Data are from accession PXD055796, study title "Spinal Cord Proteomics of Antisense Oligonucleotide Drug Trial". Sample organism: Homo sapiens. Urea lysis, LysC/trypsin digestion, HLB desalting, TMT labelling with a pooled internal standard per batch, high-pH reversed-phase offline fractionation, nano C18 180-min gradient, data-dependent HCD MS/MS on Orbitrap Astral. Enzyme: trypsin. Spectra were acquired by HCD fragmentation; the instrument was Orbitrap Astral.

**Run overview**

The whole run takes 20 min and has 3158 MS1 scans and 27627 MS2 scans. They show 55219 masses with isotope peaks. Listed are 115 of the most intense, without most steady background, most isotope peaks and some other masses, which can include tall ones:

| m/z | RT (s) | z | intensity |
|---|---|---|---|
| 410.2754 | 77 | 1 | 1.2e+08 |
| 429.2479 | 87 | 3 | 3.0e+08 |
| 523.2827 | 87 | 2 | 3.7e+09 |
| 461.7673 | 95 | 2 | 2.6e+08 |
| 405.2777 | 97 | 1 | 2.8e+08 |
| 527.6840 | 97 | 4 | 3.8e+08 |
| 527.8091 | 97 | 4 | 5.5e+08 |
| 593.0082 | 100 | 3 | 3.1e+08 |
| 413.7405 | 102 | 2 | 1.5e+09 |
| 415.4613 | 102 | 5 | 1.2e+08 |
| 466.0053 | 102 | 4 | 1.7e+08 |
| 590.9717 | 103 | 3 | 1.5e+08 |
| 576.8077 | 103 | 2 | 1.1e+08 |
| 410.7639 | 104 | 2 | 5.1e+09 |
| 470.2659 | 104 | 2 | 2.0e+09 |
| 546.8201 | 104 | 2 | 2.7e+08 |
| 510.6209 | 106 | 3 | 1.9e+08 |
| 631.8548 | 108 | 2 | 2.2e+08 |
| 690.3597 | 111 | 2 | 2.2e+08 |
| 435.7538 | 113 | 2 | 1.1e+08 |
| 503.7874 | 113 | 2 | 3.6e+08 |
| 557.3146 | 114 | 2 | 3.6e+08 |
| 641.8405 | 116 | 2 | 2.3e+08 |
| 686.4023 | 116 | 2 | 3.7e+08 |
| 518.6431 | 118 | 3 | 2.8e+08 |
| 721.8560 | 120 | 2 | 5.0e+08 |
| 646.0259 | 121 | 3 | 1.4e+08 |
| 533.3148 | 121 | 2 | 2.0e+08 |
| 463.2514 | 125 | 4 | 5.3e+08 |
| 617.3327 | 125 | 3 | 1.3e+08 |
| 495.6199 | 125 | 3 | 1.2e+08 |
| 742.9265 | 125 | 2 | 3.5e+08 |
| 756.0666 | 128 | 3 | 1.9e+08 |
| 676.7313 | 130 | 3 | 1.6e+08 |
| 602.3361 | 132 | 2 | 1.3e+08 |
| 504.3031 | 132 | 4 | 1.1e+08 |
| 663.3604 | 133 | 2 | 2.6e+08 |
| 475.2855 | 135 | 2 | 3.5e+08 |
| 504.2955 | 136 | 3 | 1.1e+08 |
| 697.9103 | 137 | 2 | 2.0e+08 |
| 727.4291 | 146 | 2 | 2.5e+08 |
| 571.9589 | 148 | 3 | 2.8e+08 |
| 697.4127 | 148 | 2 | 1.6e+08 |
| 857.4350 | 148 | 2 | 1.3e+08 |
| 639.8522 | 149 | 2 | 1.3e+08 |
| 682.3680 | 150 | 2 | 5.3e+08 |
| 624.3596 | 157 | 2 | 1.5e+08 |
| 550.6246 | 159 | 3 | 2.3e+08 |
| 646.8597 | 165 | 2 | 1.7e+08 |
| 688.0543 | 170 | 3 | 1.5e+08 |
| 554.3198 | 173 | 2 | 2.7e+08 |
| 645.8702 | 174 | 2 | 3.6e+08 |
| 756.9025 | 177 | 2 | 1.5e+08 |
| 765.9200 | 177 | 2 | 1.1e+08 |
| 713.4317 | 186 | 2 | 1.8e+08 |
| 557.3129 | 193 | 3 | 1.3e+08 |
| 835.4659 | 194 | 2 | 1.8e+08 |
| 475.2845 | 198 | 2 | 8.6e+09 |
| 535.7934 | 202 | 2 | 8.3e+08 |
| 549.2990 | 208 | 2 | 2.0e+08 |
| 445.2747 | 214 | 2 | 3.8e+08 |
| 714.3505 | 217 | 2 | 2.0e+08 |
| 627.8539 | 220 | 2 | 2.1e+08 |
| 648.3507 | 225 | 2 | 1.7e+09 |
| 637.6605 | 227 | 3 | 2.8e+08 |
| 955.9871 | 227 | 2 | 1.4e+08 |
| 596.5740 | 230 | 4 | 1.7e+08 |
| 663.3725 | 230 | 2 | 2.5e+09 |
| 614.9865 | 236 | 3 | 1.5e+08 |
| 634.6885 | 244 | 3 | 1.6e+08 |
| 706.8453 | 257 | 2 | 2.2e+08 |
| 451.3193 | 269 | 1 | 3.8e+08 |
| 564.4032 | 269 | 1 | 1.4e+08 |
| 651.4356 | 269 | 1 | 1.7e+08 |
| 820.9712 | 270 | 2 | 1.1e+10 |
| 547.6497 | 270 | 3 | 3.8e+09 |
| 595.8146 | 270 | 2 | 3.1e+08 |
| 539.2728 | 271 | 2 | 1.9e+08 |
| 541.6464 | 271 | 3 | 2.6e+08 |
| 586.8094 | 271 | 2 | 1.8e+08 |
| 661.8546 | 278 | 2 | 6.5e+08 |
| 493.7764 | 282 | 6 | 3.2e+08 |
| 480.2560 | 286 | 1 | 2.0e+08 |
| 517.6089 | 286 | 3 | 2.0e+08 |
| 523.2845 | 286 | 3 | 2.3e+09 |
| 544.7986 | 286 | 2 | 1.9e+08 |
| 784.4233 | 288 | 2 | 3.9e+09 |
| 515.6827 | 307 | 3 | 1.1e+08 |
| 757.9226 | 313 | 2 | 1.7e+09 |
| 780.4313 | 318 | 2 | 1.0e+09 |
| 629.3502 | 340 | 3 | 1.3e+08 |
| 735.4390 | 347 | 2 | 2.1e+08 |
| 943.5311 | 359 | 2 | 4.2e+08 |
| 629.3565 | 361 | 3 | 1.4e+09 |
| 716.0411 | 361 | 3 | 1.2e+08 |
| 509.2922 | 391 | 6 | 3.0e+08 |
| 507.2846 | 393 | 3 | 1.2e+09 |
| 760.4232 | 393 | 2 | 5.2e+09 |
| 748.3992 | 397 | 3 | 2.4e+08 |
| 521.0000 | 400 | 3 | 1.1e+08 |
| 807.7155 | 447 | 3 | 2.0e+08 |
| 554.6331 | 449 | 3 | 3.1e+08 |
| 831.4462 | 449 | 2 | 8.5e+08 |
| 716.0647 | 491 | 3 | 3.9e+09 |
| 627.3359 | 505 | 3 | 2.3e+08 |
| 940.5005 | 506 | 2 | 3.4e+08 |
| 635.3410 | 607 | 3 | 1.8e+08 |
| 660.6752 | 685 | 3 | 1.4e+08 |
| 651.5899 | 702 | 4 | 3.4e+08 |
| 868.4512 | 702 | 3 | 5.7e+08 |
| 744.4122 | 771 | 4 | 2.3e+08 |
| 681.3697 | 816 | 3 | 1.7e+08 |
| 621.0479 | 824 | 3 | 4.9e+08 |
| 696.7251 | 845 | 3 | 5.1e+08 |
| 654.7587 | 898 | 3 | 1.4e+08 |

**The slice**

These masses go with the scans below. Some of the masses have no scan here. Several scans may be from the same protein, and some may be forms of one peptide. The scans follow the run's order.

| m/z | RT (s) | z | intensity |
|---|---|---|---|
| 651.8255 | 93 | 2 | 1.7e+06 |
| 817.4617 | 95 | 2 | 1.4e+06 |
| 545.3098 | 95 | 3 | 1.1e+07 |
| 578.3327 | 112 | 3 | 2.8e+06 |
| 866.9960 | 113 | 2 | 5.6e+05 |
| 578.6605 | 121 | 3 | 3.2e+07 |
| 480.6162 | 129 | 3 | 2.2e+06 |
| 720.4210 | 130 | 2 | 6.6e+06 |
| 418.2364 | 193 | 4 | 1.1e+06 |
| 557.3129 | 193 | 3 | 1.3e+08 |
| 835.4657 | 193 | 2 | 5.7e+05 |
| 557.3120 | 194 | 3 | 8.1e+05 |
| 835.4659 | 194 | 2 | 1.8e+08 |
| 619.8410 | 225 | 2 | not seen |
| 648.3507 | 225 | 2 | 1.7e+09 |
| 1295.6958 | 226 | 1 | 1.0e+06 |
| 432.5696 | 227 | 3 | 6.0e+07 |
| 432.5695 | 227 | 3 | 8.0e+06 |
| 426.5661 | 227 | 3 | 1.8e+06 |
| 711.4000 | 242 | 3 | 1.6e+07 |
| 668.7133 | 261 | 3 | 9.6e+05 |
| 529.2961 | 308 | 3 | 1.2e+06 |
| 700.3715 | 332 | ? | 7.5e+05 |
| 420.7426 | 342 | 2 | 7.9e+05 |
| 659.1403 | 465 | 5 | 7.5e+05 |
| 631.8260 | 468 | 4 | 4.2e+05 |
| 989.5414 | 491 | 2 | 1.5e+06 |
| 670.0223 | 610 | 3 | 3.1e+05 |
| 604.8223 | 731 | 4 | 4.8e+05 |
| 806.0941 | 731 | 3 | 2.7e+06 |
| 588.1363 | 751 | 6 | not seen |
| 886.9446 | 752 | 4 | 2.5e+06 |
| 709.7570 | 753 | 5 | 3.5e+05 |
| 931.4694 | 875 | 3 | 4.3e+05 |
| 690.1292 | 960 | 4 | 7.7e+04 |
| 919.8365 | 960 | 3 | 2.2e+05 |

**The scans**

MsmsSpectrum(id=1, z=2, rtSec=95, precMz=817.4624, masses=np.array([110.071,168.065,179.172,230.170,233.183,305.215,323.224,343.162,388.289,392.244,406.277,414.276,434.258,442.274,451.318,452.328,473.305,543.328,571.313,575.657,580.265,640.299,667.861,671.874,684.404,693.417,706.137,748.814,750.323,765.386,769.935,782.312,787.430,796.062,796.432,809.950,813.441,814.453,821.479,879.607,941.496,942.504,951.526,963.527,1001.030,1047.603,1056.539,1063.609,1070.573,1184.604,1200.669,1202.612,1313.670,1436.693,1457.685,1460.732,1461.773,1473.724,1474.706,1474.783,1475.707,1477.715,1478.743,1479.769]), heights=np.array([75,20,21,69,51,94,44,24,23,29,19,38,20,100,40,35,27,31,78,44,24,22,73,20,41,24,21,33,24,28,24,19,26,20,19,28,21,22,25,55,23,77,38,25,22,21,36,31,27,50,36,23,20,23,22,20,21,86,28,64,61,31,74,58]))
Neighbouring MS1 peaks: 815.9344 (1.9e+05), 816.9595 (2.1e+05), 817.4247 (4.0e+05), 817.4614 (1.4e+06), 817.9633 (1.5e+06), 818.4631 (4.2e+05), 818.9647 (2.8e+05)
Labelled peaks: b1 = 442.274 | intact tag = 305.215 | b2 = 571.313 | Imm-H = 110.071 | b3 = 684.404 | y1 = 451.318 | a1 = 414.276 | y6 = 1063.609 | a2 = 543.328 | y4 = 821.479 | y3 = 693.417 | b5 = 941.496 | b4 = 813.441
Shortlist:
- [TMTpro]-HELEQQNK[TMTpro] - high
Source protein: Neurofilament light polypeptide (NEFL, P07196)

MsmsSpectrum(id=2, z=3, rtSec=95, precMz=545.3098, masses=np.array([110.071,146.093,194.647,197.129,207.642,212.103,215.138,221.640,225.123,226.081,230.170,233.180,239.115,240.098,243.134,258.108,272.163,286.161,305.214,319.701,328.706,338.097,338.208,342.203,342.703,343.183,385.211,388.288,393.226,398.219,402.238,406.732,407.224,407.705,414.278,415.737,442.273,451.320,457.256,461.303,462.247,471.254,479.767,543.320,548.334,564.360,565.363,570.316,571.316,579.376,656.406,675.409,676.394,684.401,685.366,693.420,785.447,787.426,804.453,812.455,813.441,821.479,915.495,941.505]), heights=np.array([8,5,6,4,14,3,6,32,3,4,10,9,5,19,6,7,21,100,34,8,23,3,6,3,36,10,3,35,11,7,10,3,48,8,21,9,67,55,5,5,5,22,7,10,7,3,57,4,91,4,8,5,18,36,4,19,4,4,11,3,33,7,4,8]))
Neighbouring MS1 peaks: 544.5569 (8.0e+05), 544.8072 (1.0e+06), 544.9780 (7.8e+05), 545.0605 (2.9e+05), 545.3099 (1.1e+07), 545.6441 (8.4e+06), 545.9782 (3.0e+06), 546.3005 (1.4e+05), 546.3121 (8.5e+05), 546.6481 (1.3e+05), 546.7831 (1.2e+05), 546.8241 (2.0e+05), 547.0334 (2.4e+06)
Same neutral mass as scan 1, at another charge and at about the same time. Shared peaks include that scan's b1, b2, b3, b4, b5, y1, y3 and y4.
Labelled peaks: b2²⁺ = 286.161 | b2 = 571.316 | b1 = 442.273 | y2 = 565.363 | y1 = 451.320 | b4²⁺ = 407.224 | b3 = 684.401 | b3²⁺ = 342.703 | intact tag = 305.214 | b4 = 813.441 | b1²⁺ = 221.640 | b5²⁺ = 471.254 | a1 = 414.278 | y3 = 693.420 | int. EQ-H2O = 240.098 | y3-NH3 = 676.394 | y4-NH3 = 804.453 | a2 = 543.320 | a3 = 656.406 | Imm-H = 110.071 | b5 = 941.505 | y2-NH3 = 548.334 | int. EQ = 258.108 | y4 = 821.479 | b4-H2O²⁺ = 398.219 | int. EL-CO = 215.138 | int. EL = 243.134 | y3-H2O = 675.409 | b5-H2O²⁺ = 462.247 | a4 = 785.447 | int. EL-H2O = 225.123
Shortlist:
- [TMTpro]-HELEQQNK[TMTpro] - high
Source protein: Neurofilament light polypeptide (NEFL, P07196)

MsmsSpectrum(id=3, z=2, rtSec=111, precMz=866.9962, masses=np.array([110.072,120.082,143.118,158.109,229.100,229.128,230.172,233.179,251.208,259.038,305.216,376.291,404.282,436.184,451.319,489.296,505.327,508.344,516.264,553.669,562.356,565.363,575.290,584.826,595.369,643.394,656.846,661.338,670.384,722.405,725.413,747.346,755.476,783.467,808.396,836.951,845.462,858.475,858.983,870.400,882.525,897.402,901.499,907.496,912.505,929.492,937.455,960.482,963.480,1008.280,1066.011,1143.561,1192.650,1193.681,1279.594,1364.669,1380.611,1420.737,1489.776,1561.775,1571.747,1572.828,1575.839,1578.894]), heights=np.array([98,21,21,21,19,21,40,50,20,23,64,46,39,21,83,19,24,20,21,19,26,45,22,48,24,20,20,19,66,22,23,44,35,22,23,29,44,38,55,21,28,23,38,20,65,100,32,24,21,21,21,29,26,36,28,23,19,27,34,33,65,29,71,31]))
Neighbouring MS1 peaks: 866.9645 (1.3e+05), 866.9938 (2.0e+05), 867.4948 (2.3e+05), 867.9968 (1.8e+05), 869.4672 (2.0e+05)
Against scan 1, the neutral mass is about 99.07 Da heavier. The peaks in common include that scan's y1. Shifted by that mass: scan 1's b2 to 670.384 (b3 here), b3 to 783.467 (b4 here), b4 to 912.505 (b5 here).
Labelled peaks: Imm-H = 110.072 | y1 = 451.319 | b3 = 670.384 | b5 = 912.505 | intact tag = 305.216 | p-NH3²⁺+i = 858.983 | a1 = 376.291 | y2 = 565.363 | b1 = 404.282 | p-NH3²⁺ = 858.475 | a4 = 755.476 | y7 = 1192.650 | b4 = 783.467 | y8-NH3²⁺ = 656.846
Shortlist:
- [TMTpro]-VHELEQQNK[TMTpro] - high
Source protein: Neurofilament light polypeptide (NEFL, P07196)

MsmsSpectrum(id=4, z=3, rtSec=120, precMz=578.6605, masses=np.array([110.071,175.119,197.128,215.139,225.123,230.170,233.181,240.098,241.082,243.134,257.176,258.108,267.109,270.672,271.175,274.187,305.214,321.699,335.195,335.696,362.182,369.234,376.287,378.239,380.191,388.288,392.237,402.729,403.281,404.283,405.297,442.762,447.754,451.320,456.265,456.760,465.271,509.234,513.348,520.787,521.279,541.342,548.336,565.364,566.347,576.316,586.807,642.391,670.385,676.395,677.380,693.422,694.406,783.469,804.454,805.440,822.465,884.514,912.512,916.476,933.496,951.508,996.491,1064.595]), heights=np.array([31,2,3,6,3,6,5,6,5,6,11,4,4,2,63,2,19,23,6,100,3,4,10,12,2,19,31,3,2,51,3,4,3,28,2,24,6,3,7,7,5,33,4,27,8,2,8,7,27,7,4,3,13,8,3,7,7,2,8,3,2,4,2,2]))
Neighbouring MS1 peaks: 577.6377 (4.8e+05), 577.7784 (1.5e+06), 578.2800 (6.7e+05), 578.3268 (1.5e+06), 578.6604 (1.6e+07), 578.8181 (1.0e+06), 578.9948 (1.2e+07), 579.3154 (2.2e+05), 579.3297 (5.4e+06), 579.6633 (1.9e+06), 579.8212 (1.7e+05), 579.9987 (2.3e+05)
Compared with scan 3, this peptide measures about 0.98 Da heavier. Recurring here: that scan's b1, b3, b4, b5, y1 and y2.
Labelled peaks: b3²⁺ = 335.696 | b2²⁺ = 271.175 | b1 = 404.283 | b2 = 541.342 | b4²⁺ = 392.237 | Imm-H = 110.071 | y1 = 451.320 | b3 = 670.385 | y2 = 565.364 | b5²⁺ = 456.760 | intact tag = 305.214 | y3 = 694.406 | a1 = 376.287 | b5 = 912.512 | b4 = 783.469 | y4 = 822.465 | y4-NH3 = 805.440 | y3-H2O = 676.395 | a2 = 513.348 | b6²⁺ = 520.787 | a3 = 642.391 | int. EQ-H2O = 240.098 | int. EL-CO = 215.139 | int. EL = 243.134 | int. HE = 267.109 | y2-NH3 = 548.336 | int. EQ = 258.108 | y5 = 951.508 | y3-NH3 = 677.380 | int. HEL-H2O = 362.182 | int. EL-H2O = 225.123 | int. HELE = 509.234 | y4-H2O = 804.454 | b5-H2O²⁺ = 447.754 | y5-H2O = 933.496 | int. HEL = 380.191 | y6 = 1064.595 | a5 = 884.514
Shortlist:
- [TMTpro]-VHELEQQ[Deamidated]NK[TMTpro] - medium
- [TMTpro]-VHELEQQN[Deamidated]K[TMTpro] - very low
The peaks do not settle the modification site.
Source protein: Neurofilament light polypeptide (NEFL, P07196)

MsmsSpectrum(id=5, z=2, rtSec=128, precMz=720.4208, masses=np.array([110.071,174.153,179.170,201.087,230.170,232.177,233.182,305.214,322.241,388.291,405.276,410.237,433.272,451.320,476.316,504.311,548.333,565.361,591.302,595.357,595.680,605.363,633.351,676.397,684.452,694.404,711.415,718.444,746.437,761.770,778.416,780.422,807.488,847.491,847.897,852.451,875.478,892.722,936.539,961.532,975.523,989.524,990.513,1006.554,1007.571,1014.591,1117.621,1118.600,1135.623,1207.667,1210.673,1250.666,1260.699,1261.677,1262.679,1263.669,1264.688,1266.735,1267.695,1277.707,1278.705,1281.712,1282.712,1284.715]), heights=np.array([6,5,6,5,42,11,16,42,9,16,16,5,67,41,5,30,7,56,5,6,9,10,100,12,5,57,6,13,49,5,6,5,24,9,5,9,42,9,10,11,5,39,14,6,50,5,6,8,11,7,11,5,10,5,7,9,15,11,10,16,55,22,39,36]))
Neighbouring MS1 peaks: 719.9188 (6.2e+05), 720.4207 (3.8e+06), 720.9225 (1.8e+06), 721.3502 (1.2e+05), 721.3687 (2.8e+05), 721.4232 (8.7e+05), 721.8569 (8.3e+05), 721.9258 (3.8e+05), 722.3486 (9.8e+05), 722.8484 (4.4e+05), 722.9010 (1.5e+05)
Labelled peaks: b3 = 633.351 | b1 = 433.272 | y3 = 694.404 | y2 = 565.361 | y6 = 1007.571 | b4 = 746.437 | b5 = 875.478 | intact tag = 305.214 | y1 = 451.320 | b6 = 989.524 | b2 = 504.311 | y4 = 807.488 | a1 = 405.276 | a4 = 718.444 | y3-H2O = 676.397 | a6 = 961.532 | a3 = 605.363 | y5 = 936.539 | y2-NH3 = 548.333 | p-H2O²⁺ = 711.415 | a2 = 476.316 | int. AE = 201.087
Shortlist:
- [TMTpro]-QAEIENK[TMTpro] - high
Source protein: Paralemmin-1 (PALM, O75781)

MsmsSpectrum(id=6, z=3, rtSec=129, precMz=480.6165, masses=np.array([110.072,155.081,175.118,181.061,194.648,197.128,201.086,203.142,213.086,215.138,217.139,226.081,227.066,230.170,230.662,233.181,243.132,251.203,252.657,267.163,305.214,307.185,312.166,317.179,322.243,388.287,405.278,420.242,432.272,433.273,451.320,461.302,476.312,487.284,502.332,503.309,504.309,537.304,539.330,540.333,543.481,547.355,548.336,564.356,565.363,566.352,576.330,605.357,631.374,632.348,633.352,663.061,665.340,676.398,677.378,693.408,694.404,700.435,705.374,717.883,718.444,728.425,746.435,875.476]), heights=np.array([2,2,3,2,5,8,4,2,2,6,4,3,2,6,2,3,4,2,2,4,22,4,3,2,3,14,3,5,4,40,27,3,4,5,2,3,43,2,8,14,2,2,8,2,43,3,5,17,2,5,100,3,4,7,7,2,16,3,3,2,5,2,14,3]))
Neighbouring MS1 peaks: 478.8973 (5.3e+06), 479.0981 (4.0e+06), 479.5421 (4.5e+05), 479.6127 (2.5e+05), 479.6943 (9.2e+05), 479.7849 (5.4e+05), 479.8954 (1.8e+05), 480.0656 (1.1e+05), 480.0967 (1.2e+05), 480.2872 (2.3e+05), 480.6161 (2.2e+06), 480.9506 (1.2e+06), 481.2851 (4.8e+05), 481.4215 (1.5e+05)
Same neutral mass as scan 5, in a different charge state and at about the same time. Shared peaks include that scan's b1, b2, b3, b4, b5, y1, y2 and y3.
Labelled peaks: b3 = 633.352 | y2 = 565.363 | b2 = 504.309 | b1 = 433.273 | y1 = 451.320 | intact tag = 305.214 | a3 = 605.357 | y3 = 694.404 | b4 = 746.435 | y2-NH3 = 548.336 | y3-NH3 = 677.378 | y3-H2O = 676.398 | int. EI-CO = 215.138 | b2-NH3 = 487.284 | a4 = 718.444 | int. EI = 243.132 | int. AE = 201.086 | a2 = 476.312 | b5 = 875.476 | a1 = 405.278 | b4-H2O = 728.425 | y2-H2O = 547.355
Shortlist:
- [TMTpro]-QAEIENK[TMTpro] - high
Source protein: Paralemmin-1 (PALM, O75781)

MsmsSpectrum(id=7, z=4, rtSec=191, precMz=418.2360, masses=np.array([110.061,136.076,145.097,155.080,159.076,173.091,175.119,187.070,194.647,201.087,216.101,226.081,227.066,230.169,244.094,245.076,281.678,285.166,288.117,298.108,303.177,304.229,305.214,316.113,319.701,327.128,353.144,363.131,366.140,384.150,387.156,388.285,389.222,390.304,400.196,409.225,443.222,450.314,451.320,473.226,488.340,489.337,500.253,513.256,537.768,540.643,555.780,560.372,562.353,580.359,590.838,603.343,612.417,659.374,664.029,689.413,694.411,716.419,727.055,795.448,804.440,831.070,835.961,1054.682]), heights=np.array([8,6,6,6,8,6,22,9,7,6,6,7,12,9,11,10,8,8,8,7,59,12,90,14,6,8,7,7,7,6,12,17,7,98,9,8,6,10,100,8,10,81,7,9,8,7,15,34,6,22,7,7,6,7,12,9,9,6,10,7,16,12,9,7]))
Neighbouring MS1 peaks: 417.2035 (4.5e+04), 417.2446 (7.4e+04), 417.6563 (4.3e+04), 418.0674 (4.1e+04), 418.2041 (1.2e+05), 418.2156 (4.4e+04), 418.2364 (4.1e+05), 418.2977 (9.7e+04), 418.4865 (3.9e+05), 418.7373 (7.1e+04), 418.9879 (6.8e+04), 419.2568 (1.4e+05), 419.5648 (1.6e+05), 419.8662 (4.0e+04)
Labelled peaks: y1 = 451.320 | a1 = 390.304 | intact tag = 305.214 | b2 = 489.337 | b3 = 560.372 | y2 = 580.359 | b5 = 804.440 | y7²⁺ = 555.780 | int. AED = 316.113 | int. ED-H2O = 227.066 | int. NE = 244.094 | int. ED = 245.076 | int. DA = 187.070 | b4 = 689.413 | y3 = 694.411 | int. DAT = 288.117 | int. DA-CO = 159.076 | y2-H2O²⁺ = 281.678 | int. NE-H2O = 226.081 | y4-H2O²⁺ = 389.222 | y4 = 795.448 | y2-H2O = 562.353 | int. AT = 173.091 | int. AT-CO = 145.097 | int. AE = 201.087 | int. AT-H2O = 155.080
Shortlist:
- [TMTpro]-LAAEDATNEK[TMTpro] - high
Source protein: Neurofilament light polypeptide (NEFL, P07196)

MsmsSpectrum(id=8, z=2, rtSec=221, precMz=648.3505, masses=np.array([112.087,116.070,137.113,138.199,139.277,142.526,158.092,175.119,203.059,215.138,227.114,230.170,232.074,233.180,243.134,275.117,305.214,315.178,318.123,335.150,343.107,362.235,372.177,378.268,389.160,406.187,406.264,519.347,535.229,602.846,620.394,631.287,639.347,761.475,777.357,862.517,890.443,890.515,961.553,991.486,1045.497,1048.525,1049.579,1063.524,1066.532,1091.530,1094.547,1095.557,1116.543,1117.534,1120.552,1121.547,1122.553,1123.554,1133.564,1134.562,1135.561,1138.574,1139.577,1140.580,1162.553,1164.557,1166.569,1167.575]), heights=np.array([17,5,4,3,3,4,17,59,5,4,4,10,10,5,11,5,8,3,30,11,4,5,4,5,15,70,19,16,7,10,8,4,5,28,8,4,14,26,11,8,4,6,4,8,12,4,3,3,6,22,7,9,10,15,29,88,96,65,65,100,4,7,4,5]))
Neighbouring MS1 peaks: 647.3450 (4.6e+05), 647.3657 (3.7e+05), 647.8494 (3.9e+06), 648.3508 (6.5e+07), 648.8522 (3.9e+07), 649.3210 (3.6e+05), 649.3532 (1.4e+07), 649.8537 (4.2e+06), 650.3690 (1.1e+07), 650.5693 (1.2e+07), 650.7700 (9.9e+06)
Labelled peaks: y3 = 406.187 | y1 = 175.119 | y2-NH3 = 318.123 | b4 = 761.475 | b5 = 890.515 | b1 = 406.264 | Imm-R-NH3 = 112.087 | y1-NH3 = 158.092 | b2 = 519.347 | y3-NH3 = 389.160 | y7 = 890.443 | y2 = 335.150 | b6 = 961.553 | a3 = 620.394 | intact tag = 305.214 | y6 = 777.357 | y4 = 535.229 | p-H2O²⁺ = 639.347 | a1 = 378.268 | y5-NH3 = 631.287 | a5 = 862.517 | int. EIE = 372.177
Shortlist:
- [TMTpro]-TLEIEAC[Carbamidomethyl]R - high
Source protein: Neurofilament light polypeptide (NEFL, P07196)

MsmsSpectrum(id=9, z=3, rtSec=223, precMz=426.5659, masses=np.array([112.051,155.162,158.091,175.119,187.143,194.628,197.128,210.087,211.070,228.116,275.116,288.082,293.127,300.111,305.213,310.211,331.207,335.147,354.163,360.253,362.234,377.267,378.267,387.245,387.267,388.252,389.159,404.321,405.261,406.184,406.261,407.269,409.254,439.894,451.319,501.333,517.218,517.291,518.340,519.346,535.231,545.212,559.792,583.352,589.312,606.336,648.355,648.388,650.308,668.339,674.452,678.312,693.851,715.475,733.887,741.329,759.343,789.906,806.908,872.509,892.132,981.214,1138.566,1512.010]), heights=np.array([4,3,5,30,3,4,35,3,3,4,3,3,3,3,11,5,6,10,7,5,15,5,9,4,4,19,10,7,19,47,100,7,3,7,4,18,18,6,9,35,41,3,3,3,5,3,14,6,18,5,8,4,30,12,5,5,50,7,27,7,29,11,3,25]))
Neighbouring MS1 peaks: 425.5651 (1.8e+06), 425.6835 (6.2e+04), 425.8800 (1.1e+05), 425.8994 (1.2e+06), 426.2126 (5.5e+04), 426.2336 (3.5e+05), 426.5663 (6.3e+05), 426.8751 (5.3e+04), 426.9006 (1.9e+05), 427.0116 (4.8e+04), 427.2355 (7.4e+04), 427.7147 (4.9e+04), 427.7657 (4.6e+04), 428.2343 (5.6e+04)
Relative to scan 8, the neutral mass is about 18.01 Da lighter. The peaks in common include that scan's b1, b2, y1, y2 and y3. Shifted by that mass: scan 8's b5 to 872.509, y4 to 517.218, y6 to 759.343.
Labelled peaks: b1 = 406.261 | y6 = 759.343 | y3 = 406.184 | b2 = 519.346 | y1 = 175.119 | y4 = 517.218 | b2-H2O = 501.333 | intact tag = 305.213 | y3-NH3 = 389.159 | y2 = 335.147 | a1 = 378.267 | int. EIE[Dehydrated] = 354.163 | b5 = 872.509 | b3 = 648.388 | y1-NH3 = 158.091 | y6-H2O = 741.329
Shortlist:
- [TMTpro]-TLEIE[Dehydrated]AC[Carbamidomethyl]R - low
- [TMTpro]-TLE[Dehydrated]IEAC[Carbamidomethyl]R - very low
The peaks do not settle the modification site.
Source protein: Neurofilament light polypeptide (NEFL, P07196), if the peptide is right

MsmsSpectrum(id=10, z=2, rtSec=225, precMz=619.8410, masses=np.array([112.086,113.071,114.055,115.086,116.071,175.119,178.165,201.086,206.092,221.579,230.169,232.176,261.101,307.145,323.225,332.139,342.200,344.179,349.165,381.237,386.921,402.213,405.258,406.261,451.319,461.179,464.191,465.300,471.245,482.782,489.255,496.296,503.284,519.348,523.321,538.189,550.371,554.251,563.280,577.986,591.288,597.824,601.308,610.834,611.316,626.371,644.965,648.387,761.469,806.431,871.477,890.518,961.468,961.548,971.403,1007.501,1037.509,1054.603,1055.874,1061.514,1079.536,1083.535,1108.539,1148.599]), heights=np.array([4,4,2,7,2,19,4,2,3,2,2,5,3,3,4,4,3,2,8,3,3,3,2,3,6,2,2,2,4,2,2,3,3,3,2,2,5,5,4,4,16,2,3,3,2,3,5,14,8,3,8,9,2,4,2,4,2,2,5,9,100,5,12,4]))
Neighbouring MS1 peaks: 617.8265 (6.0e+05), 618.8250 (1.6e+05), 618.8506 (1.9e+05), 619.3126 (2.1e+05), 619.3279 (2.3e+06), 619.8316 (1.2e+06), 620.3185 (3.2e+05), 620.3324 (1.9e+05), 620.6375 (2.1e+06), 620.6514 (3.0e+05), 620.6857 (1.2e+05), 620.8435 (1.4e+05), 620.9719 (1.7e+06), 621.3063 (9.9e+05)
Compared with scan 8, this peptide measures about 57.02 Da lighter. Recurring here: scan 8's b1, b2, b4, b5, b6 and y1. Moved by the same mass: scan 8's y3 to 349.165.
Labelled peaks: y1 = 175.119 | y5 = 591.288 | b3 = 648.387 | b5 = 890.518 | y3 = 349.165 | b4 = 761.469 | b6 = 961.548 | Imm-R-NH3 = 112.086 | y3-NH3 = 332.139 | b2 = 519.348 | y2-NH3 = 261.101 | b1 = 406.261 | p-H2O²⁺ = 610.834 | p-NH3²⁺ = 611.316 | y4-NH3 = 461.179
Shortlist:
- [TMTpro]-TLEIEACR - high
Source protein: Neurofilament light polypeptide (NEFL, P07196)

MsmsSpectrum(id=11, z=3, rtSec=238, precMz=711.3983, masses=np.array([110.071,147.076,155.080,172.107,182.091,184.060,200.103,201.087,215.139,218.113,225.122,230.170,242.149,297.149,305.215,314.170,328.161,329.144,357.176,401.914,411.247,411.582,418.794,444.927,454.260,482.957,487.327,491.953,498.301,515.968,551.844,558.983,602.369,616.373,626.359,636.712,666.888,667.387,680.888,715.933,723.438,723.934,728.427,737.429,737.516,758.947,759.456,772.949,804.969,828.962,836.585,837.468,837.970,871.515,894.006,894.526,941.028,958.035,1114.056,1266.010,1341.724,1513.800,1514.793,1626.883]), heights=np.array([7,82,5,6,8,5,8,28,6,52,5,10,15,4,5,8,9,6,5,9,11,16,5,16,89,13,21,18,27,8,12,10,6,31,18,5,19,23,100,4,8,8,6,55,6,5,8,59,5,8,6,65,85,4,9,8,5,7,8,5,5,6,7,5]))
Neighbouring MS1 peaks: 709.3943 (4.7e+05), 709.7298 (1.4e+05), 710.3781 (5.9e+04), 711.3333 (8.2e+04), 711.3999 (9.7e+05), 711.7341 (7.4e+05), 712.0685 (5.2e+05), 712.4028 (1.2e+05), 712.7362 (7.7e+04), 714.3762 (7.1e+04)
Labelled peaks: b6²⁺ = 680.888 | b9²⁺+i = 837.970 | y1 = 147.076 | b9²⁺ = 837.468 | b8²⁺ = 772.949 | b7²⁺ = 737.429 | y2 = 218.113 | b5²⁺ = 616.373 | y2-NH3 = 201.087 | b3²⁺ = 487.327 | int. LQ = 242.149 | b4²⁺ = 551.844 | y3-H2O = 328.161 | b10²⁺ = 894.006 | y2-H2O = 200.103 | int. EIA = 314.170 | b9-NH3²⁺ = 828.962 | b11²⁺ = 958.035 | Imm-H = 110.071 | b2 = 836.585 | y3-NH3 = 329.144 | b1 = 737.516 | b7-H2O²⁺ = 728.427 | intact tag = 305.215 | b2²⁺ = 418.794
Shortlist:
- [TMTpro]-K[TMTpro]VHEEEIAELQAQ - high
Source protein: Neurofilament light polypeptide (NEFL, P07196)

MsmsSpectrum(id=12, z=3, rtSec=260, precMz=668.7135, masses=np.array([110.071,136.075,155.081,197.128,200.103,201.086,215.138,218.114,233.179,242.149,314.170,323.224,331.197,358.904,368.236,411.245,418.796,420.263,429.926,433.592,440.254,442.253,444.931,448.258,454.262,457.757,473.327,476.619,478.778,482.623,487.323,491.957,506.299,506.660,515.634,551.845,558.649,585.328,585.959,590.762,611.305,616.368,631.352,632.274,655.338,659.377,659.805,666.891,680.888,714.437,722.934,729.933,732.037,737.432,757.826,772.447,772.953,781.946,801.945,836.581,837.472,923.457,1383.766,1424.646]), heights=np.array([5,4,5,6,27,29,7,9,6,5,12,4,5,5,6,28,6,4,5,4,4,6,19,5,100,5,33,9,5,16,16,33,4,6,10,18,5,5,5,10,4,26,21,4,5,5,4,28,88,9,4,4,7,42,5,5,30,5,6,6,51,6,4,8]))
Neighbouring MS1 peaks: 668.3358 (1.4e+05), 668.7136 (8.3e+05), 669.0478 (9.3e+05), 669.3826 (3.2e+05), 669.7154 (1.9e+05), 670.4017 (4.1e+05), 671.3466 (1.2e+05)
Compared with scan 11, the neutral mass is about 128.05 Da lighter. The peaks in common include scan 11's b2²⁺, b3²⁺, b4²⁺, b5²⁺, b6²⁺, b7²⁺, b8²⁺ and b9²⁺.
Labelled peaks: b6²⁺ = 680.888 | b9²⁺ = 837.472 | b7²⁺ = 737.432 | b8²⁺ = 772.953 | y2-NH3 = 201.086 | y2-H2O = 200.103 | b5²⁺ = 616.368 | b4²⁺ = 551.845 | b3²⁺ = 487.323 | y3-NH3 = 314.170 | y2 = 218.114 | b2²⁺ = 418.796 | b2 = 836.581 | Imm-H = 110.071 | y3 = 331.197
Shortlist:
- [TMTpro]-K[TMTpro]VHEEEIAELQA - high
Source protein: Neurofilament light polypeptide (NEFL, P07196)

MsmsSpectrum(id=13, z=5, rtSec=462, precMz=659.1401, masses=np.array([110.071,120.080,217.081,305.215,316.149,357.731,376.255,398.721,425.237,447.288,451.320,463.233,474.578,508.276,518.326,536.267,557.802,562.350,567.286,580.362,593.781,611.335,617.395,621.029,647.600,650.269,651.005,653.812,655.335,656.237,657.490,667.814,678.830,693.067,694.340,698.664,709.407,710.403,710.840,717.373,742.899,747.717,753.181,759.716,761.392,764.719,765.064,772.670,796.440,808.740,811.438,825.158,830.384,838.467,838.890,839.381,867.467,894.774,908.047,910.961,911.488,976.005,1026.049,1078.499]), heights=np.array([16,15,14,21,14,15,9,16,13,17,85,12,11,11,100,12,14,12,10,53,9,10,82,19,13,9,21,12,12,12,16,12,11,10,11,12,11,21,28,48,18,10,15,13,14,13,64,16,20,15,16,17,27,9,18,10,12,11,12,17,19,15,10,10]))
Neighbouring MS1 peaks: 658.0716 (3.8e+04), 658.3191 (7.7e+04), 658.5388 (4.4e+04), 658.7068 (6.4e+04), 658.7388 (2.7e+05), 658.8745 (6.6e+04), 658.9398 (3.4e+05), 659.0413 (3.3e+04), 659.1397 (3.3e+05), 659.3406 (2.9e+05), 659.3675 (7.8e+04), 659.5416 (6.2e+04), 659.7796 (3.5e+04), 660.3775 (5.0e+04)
Labelled peaks: b3 = 518.326 | y1 = 451.320 | b4 = 617.395 | y2 = 580.362 | b15³⁺ = 651.005 | intact tag = 305.215 | y4 = 796.440 | b14²⁺ = 911.488 | b11²⁺ = 742.899 | b2 = 447.288 | Imm-H = 110.071 | y4²⁺ = 398.721 | Imm-F = 120.080 | b15²⁺ = 976.005 | int. SE = 217.081 | int. SEV = 316.149 | b18³⁺ = 764.719 | y5-H2O²⁺ = 425.237 | y2-H2O = 562.350 | p-NH3⁵⁺ = 655.335 | y5 = 867.467 | y3 = 709.407 | b1 = 376.255
Shortlist:
- [TMTpro]-AAAVPVEFQ[Deamidated]EHHLSEVQNMASEEK[TMTpro] selected as M+2 - medium
- [TMTpro]-AAAVPVEFQEHHLSEVQN[Deamidated]MASEEK[TMTpro] selected as M+2 - very low
Source protein: Isocitrate dehydrogenase [NAD] subunit beta, mitochondrial (IDH3B, O43837)

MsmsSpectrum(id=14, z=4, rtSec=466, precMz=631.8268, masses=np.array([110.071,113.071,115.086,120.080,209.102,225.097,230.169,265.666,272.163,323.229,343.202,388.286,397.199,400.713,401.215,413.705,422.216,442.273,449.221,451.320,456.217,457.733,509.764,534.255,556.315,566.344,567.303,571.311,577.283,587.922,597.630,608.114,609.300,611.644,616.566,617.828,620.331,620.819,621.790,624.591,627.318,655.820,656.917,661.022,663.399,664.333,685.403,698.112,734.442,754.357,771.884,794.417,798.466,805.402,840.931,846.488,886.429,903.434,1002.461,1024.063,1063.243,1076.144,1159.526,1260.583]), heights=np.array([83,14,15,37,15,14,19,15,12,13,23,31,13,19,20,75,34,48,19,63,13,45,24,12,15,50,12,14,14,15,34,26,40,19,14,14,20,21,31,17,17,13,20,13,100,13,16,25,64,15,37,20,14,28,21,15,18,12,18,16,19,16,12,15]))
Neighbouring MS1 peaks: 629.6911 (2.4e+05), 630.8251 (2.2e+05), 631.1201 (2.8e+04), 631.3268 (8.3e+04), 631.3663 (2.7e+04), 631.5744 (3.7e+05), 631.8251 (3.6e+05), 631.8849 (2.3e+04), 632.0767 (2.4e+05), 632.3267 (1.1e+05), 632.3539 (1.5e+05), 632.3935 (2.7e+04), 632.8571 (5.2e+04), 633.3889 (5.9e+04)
Labelled peaks: y3 = 663.399 | Imm-H = 110.071 | y4 = 734.442 | y1 = 451.320 | y2 = 566.344 | b1 = 442.273 | Imm-F = 120.080 | y11²⁺ = 805.402 | y12²⁺ = 840.931 | b12-NH3²⁺ = 886.429 | b2 = 571.311 | y7²⁺ = 567.303
Shortlist:
- [TMTpro]-HERDAFDTLFDHAPDK[TMTpro] selected as M+2 - high
Source protein: Alpha-parvin (PARVA, Q9NVD7)

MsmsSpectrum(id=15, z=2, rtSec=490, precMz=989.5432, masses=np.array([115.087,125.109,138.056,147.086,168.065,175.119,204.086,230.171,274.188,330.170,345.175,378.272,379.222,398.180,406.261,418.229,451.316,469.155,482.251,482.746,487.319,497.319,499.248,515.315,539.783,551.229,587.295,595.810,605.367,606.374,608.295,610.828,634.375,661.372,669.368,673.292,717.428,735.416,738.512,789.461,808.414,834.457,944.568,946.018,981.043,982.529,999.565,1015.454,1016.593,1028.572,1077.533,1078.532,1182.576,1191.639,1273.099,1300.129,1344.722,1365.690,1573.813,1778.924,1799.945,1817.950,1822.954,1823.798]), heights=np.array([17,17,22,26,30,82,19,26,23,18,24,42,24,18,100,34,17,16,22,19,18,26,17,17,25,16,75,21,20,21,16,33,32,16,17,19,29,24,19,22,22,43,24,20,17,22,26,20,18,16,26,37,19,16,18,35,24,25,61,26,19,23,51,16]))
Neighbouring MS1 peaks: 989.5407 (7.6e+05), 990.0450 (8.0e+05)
Labelled peaks: b1 = 406.261 | y1 = 175.119 | b5 = 834.457 | a1 = 378.272 | b3 = 634.375 | y7 = 717.428 | b7 = 1077.533 | int. VTSG = 345.175 | y13 = 1344.722 | y2 = 274.188 | a3 = 606.374 | b2-H2O = 487.319 | p-NH3²⁺ = 981.043
Shortlist:
- [TMTpro]-TVEEAENIAVTSGVVR - fairly high
Source protein: Gamma-synuclein (SNCG, O76070)

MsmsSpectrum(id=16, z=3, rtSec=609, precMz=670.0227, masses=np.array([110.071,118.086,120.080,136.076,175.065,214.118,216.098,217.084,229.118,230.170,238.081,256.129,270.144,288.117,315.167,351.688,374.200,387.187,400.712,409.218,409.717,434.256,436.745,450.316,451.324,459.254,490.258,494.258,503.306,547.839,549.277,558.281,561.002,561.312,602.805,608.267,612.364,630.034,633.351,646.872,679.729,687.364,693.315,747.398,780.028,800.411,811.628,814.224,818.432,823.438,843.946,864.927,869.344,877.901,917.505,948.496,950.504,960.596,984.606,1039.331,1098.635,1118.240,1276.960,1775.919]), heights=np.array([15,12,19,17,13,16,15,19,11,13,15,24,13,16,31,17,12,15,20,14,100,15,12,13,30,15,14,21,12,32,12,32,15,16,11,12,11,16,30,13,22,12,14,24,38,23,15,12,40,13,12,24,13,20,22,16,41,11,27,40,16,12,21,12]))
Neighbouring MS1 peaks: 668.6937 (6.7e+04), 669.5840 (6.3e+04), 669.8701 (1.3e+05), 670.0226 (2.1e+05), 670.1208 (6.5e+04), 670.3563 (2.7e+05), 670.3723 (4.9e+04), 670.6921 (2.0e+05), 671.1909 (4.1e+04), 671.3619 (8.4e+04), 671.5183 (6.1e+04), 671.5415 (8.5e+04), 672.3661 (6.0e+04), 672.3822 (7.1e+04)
Labelled peaks: b5 = 818.432 | y3-H2O = 315.167 | b3 = 633.351 | b4 = 747.398 | b6 = 917.505 | b1 = 434.256 | y1 = 118.086 | y7-H2O = 687.364
Shortlist:
- [TMTpro]-EQANAVSEAVVSSVNTV - fairly high
Source protein: Gamma-synuclein (SNCG, O76070)

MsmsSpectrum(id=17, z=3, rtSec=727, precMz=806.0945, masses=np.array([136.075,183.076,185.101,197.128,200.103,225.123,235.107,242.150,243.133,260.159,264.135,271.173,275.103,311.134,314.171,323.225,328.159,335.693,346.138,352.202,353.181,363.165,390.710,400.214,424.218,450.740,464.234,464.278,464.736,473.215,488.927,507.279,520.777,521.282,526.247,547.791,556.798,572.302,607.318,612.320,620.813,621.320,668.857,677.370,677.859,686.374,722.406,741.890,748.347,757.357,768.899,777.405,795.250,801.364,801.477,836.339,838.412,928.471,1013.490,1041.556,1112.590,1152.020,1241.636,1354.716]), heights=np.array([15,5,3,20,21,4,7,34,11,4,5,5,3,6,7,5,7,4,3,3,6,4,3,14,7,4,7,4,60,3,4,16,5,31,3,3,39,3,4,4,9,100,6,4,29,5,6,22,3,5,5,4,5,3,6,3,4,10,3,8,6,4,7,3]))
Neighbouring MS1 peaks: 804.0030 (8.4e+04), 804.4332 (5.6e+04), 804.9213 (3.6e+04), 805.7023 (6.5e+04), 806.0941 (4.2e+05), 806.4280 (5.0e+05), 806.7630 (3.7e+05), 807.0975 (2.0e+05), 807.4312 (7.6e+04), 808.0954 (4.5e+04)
Labelled peaks: b8²⁺ = 621.320 | b5²⁺ = 464.736 | b7²⁺ = 556.798 | y2-H2O = 242.150 | b6²⁺ = 521.282 | b9²⁺ = 677.859 | b10²⁺ = 741.890 | int. QA = 200.103 | Imm-Y = 136.075 | b4²⁺ = 400.214 | y2-NH3 = 243.133 | b5 = 928.471 | b6 = 1041.556 | b8 = 1241.636 | int. YA = 235.107 | y3-NH3 = 314.171 | int. QAQ = 328.159 | b7 = 1112.590 | b9-H2O²⁺ = 668.857 | b2²⁺ = 271.173 | b11-NH3²⁺ = 768.899 | y2 = 260.159 | b8-H2O²⁺ = 612.320 | int. QYA = 363.165 | b3²⁺ = 335.693 | b11²⁺ = 777.405 | b7-H2O²⁺ = 547.791 | b9 = 1354.716
Shortlist:
- [TMTpro]-VHEEEIAELQAQIQYAQI - high
Source protein: Neurofilament light polypeptide (NEFL, P07196)

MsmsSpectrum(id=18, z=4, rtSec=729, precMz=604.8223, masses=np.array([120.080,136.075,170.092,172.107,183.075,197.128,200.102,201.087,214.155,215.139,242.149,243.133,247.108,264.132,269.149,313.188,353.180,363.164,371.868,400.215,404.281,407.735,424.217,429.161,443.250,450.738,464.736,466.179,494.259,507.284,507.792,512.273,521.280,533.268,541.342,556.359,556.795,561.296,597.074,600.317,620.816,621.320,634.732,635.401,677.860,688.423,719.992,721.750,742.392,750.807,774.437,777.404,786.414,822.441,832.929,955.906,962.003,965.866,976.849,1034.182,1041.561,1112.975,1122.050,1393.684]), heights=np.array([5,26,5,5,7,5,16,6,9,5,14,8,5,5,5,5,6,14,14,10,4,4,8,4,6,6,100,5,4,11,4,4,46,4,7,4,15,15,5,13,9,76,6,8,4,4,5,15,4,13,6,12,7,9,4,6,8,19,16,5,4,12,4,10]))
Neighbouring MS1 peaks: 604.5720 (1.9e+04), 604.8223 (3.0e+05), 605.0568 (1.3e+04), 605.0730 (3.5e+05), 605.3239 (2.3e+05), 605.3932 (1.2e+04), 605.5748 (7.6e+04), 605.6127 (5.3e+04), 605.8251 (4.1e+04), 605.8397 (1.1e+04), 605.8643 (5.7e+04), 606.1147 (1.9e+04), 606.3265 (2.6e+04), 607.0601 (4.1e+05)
Same neutral mass as scan 17, at another charge and at about the same time. Recurring here: scan 17's b4²⁺, b5²⁺, b6, b6²⁺, b7²⁺, b8²⁺, b9²⁺ and b11²⁺.
Labelled peaks: b5²⁺ = 464.736 | b8²⁺ = 621.320 | b6²⁺ = 521.280 | Imm-Y = 136.075 | int. QA = 200.102 | b7²⁺ = 556.795 | int. QYA = 363.164 | y2-H2O = 242.149 | p-H2O⁴⁺ = 600.317 | b11²⁺ = 777.404 | b4²⁺ = 400.215 | b14²⁺ = 962.003 | y2-NH3 = 243.133 | int. AE-H2O = 183.075 | b2 = 541.342 | int. AE = 201.087 | int. QA-CO = 172.107 | y3-H2O = 313.188 | y4 = 494.259 | b6 = 1041.561 | b12-NH3²⁺ = 832.929 | b9²⁺ = 677.860 | int. QIQY = 533.268 | b6-H2O²⁺ = 512.273 | b1 = 404.281
Shortlist:
- [TMTpro]-VHEEEIAELQAQIQYAQI - high
Source protein: Neurofilament light polypeptide (NEFL, P07196)

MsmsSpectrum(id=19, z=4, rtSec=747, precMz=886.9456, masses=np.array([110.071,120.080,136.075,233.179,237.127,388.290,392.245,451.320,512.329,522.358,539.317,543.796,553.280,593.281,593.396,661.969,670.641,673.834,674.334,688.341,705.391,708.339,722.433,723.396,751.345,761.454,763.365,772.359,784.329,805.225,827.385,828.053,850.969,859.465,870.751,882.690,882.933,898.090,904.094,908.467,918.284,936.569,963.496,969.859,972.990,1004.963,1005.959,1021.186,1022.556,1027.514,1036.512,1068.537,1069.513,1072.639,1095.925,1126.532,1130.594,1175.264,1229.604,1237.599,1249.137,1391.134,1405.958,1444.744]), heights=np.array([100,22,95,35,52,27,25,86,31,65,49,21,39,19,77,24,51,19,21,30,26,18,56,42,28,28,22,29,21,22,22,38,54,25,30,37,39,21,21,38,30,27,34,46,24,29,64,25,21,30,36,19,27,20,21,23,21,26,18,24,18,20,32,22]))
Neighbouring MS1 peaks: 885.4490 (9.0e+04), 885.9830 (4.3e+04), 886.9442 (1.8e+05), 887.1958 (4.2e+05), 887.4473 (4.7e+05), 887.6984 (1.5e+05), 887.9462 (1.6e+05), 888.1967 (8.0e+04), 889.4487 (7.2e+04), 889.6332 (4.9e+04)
Labelled peaks: Imm-H = 110.071 | Imm-Y = 136.075 | y1 = 451.320 | y3 = 593.396 | y2 = 522.358 | y4 = 722.433 | b2 = 539.317 | b4 = 723.396 | p-NH3⁴⁺ = 882.690 | y15²⁺ = 1036.512 | y14-H2O²⁺ = 963.496 | y15-H2O²⁺ = 1027.514 | y6 = 936.569 | b4-H2O = 705.391 | b1 = 392.245 | b8 = 1237.599 | b16²⁺ = 1126.532 | Imm-F = 120.080 | y10 = 1444.744
Shortlist:
- [TMTpro]-SFPSYYTSHVQEEQIEVEETIEAAK[TMTpro] and a sodium ion in place of a proton (+21.982 Da), position not fixed by the fragments - fairly high
Source protein: Neurofilament light polypeptide (NEFL, P07196)

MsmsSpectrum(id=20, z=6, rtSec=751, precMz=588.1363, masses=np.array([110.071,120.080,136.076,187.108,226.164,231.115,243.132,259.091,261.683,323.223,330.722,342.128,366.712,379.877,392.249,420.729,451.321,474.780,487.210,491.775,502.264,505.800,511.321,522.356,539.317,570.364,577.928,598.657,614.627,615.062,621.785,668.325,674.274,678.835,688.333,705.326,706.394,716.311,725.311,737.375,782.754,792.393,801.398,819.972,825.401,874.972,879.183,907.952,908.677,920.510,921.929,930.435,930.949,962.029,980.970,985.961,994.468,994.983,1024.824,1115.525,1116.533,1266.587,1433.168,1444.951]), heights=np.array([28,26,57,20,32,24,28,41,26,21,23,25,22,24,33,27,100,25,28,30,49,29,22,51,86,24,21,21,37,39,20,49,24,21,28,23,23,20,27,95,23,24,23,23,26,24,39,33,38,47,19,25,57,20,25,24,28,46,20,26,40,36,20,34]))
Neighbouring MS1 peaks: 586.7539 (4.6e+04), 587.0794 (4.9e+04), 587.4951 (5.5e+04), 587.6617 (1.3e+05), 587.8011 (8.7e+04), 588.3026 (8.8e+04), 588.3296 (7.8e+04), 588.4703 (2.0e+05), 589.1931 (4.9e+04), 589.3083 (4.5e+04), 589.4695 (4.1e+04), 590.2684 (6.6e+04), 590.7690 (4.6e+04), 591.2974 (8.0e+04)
Labelled peaks: y1 = 451.321 | b10²⁺ = 737.375 | b2 = 539.317 | Imm-Y = 136.076 | y2 = 522.356 | b1 = 392.249 | y1²⁺ = 226.164 | b14²⁺ = 994.468 | Imm-H = 110.071 | y2²⁺ = 261.683 | b16²⁺ = 1115.525 | Imm-F = 120.080 | b13²⁺ = 930.435 | b14-NH3²⁺ = 985.961 | b11-H2O²⁺ = 792.393 | b11²⁺ = 801.398 | a2 = 511.321 | b9-H2O²⁺ = 678.835 | b13-NH3²⁺ = 921.929
Shortlist:
- [TMTpro]-SFPSYYTSHVQEEQIEVEETIEAAK[TMTpro] selected as M+1 - fairly high
Source protein: Neurofilament light polypeptide (NEFL, P07196)

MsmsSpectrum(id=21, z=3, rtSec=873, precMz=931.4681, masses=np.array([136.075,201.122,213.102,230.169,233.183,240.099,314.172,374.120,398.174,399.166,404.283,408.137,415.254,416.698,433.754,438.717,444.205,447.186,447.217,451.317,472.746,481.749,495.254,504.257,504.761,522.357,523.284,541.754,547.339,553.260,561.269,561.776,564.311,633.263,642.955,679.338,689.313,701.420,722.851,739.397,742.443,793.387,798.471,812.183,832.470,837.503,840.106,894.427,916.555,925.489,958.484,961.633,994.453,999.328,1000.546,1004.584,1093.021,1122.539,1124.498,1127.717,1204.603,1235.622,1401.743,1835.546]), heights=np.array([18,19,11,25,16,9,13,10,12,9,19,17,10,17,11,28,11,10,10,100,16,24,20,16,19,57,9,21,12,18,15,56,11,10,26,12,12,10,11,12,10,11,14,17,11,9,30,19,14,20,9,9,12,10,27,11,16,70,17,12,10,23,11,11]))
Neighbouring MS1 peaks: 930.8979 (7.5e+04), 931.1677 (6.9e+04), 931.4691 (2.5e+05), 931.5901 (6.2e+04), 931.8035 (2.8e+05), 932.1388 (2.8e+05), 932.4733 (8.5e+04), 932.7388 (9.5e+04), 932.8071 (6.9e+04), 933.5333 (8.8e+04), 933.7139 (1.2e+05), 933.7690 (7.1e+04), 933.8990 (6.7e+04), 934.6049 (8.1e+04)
Labelled peaks: y1 = 451.317 | b7 = 1122.539 | y2 = 522.357 | b8 = 1235.622 | b1 = 404.283 | b5 = 894.427 | Imm-Y = 136.075 | int. EYD = 408.137 | int. IAE = 314.172 | b3 = 679.338 | y9²⁺ = 722.851 | b10-H2O = 1401.743 | int. DNTL = 444.205 | b4 = 793.387 | b2 = 564.311 | int. DEE = 374.120
Shortlist:
- [TMTpro]-VC[Carbamidomethyl]DNTLDIIAEYDEEWAK[TMTpro] - high
Source protein: Kinesin-associated protein 3 (KIFAP3, Q92845)

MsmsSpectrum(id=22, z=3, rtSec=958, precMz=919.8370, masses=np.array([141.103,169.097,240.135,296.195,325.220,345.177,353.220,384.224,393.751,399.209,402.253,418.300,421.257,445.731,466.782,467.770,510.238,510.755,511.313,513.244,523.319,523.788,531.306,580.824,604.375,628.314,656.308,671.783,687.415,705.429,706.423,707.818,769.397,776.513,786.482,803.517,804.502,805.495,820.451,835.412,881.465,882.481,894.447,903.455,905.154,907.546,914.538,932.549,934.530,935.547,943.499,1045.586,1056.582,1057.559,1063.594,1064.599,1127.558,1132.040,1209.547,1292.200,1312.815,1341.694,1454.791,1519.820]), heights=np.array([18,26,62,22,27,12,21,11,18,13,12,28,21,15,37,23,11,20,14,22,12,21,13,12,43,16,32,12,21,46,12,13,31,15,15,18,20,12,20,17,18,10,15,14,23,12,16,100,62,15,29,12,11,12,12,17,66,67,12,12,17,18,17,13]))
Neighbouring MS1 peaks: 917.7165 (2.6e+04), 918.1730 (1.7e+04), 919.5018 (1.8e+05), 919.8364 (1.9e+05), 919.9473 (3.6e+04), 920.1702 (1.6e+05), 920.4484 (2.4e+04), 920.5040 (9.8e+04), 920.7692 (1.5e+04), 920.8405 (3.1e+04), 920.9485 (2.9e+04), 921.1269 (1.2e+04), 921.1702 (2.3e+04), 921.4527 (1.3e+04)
Labelled peaks: b5 = 932.549 | y9 = 1127.558 | int. PAA = 240.135 | b3 = 705.429 | b2 = 604.375 | y5 = 656.308 | y6 = 769.397 | b1 = 418.300 | int. PAAI = 353.220 | b3-H2O = 687.415 | b4 = 804.502 | y11 = 1341.694 | y12 = 1454.791 | b6+i = 1064.599 | b5-H2O = 914.538 | b4-H2O = 786.482 | y3 = 399.209 | b6 = 1063.594 | b6-H2O = 1045.586 | y4-NH3 = 510.238 | y7 = 882.481
Shortlist:
- [TMTpro]-LWTVQMPAAILTMNLLEQHSR selected as M+1 - high
Source protein: BBSome complex member BBS1 (BBS1, Q8NFJ9)

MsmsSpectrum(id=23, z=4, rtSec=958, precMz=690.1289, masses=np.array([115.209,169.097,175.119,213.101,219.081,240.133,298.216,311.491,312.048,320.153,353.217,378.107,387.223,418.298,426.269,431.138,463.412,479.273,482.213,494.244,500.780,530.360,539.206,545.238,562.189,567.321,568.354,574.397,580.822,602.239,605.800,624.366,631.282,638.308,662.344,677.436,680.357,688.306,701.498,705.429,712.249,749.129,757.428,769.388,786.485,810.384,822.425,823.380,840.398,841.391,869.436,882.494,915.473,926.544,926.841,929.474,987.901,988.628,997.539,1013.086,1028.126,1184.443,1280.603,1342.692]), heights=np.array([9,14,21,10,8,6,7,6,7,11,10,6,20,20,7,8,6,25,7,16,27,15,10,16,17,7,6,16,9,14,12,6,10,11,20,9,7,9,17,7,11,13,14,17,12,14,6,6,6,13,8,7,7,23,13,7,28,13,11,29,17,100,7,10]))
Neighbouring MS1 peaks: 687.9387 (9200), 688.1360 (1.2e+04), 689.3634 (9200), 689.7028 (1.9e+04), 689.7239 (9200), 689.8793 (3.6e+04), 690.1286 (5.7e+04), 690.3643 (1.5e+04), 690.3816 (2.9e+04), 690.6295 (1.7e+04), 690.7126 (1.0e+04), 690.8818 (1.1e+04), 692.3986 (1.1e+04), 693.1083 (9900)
Labelled peaks: y1 = 175.119 | y11-H2O²⁺ = 662.344 | b1 = 418.298 | y6 = 769.388 | y10-H2O²⁺ = 605.800 | b4-H2O = 786.485 | y5-H2O = 638.308 | a3 = 677.436 | b3 = 705.429 | y7 = 882.494
Shortlist:
- [TMTpro]-LWTVQMPAAILTMNLLEQHSR selected as M+1 - medium
Source protein: BBSome complex member BBS1 (BBS1, Q8NFJ9), if the peptide is right

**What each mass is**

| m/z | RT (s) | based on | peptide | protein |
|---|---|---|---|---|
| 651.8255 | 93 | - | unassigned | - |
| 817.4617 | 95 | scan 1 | [TMTpro]-HELEQQNK[TMTpro] | NEFL |
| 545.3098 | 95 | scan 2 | [TMTpro]-HELEQQNK[TMTpro] | NEFL |
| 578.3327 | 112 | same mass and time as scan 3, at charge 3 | [TMTpro]-VHELEQQNK[TMTpro] | NEFL |
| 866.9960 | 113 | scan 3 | [TMTpro]-VHELEQQNK[TMTpro] | NEFL |
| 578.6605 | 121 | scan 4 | [TMTpro]-VHELEQQ[Deamidated]NK[TMTpro] (site uncertain) | NEFL |
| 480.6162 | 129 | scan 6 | [TMTpro]-QAEIENK[TMTpro] | PALM |
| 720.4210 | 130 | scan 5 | [TMTpro]-QAEIENK[TMTpro] | PALM |
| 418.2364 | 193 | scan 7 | [TMTpro]-LAAEDATNEK[TMTpro] | NEFL |
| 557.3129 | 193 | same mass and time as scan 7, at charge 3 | [TMTpro]-LAAEDATNEK[TMTpro] | NEFL |
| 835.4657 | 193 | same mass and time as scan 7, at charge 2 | [TMTpro]-LAAEDATNEK[TMTpro] | NEFL |
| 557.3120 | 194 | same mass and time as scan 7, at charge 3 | [TMTpro]-LAAEDATNEK[TMTpro] | NEFL |
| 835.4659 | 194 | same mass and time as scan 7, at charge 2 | [TMTpro]-LAAEDATNEK[TMTpro] | NEFL |
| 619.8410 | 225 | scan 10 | [TMTpro]-TLEIEACR | NEFL |
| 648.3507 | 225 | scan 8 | [TMTpro]-TLEIEAC[Carbamidomethyl]R | NEFL |
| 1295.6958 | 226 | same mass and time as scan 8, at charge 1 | [TMTpro]-TLEIEAC[Carbamidomethyl]R | NEFL |
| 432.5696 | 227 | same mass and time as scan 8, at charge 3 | [TMTpro]-TLEIEAC[Carbamidomethyl]R | NEFL |
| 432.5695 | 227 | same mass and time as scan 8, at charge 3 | [TMTpro]-TLEIEAC[Carbamidomethyl]R | NEFL |
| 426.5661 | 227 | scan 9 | [TMTpro]-TLEIE[Dehydrated]AC[Carbamidomethyl]R (uncertain) | NEFL, if the peptide is right |
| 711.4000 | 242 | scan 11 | [TMTpro]-K[TMTpro]VHEEEIAELQAQ | NEFL |
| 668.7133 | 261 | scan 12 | [TMTpro]-K[TMTpro]VHEEEIAELQA | NEFL |
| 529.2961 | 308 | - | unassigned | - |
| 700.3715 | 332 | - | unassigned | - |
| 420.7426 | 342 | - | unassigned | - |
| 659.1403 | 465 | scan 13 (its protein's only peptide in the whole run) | [TMTpro]-AAAVPVEFQ[Deamidated]EHHLSEVQNMASEEK[TMTpro] selected as M+2 (uncertain) | IDH3B (rests on one peptide) |
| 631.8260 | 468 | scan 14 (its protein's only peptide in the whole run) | [TMTpro]-HERDAFDTLFDHAPDK[TMTpro] selected as M+2 | PARVA (rests on one peptide) |
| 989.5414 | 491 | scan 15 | [TMTpro]-TVEEAENIAVTSGVVR | SNCG |
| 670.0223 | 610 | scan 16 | [TMTpro]-EQANAVSEAVVSSVNTV | SNCG |
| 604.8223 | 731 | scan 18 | [TMTpro]-VHEEEIAELQAQIQYAQI | NEFL |
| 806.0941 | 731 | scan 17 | [TMTpro]-VHEEEIAELQAQIQYAQI | NEFL |
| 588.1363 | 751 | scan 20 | [TMTpro]-SFPSYYTSHVQEEQIEVEETIEAAK[TMTpro] selected as M+1 | NEFL |
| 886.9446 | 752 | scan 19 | [TMTpro]-SFPSYYTSHVQEEQIEVEETIEAAK[TMTpro] and a sodium ion in place of a proton (+21.982 Da), position not fixed by the fragments | NEFL |
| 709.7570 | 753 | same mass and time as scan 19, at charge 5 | [TMTpro]-SFPSYYTSHVQEEQIEVEETIEAAK[TMTpro] plus a sodium ion in place of a proton (+21.982 Da), site not determined | NEFL |
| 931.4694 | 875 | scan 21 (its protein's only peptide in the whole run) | [TMTpro]-VC[Carbamidomethyl]DNTLDIIAEYDEEWAK[TMTpro] | KIFAP3 (rests on one peptide) |
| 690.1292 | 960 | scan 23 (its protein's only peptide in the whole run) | [TMTpro]-LWTVQMPAAILTMNLLEQHSR selected as M+1 (uncertain) | BBS1, if the peptide is right (rests on one peptide) |
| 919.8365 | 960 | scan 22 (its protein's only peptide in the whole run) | [TMTpro]-LWTVQMPAAILTMNLLEQHSR selected as M+1 | BBS1 (rests on one peptide) |

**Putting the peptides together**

- Scans 1, 2, 3, 4, 7, 8, 10, 11, 12, 17, 18, 19 and 20: 8 peptides of Neurofilament light polypeptide (NEFL, P07196). These scans cover residues 108-116, 148-157, 225-243, 316-323 and 438-462 of its 543 residues. Scan 9 may belong here too.
- Scans 15 and 16: 2 peptides of Gamma-synuclein (SNCG, O76070). These scans cover residues 61-77 and 81-96 of its 127 residues.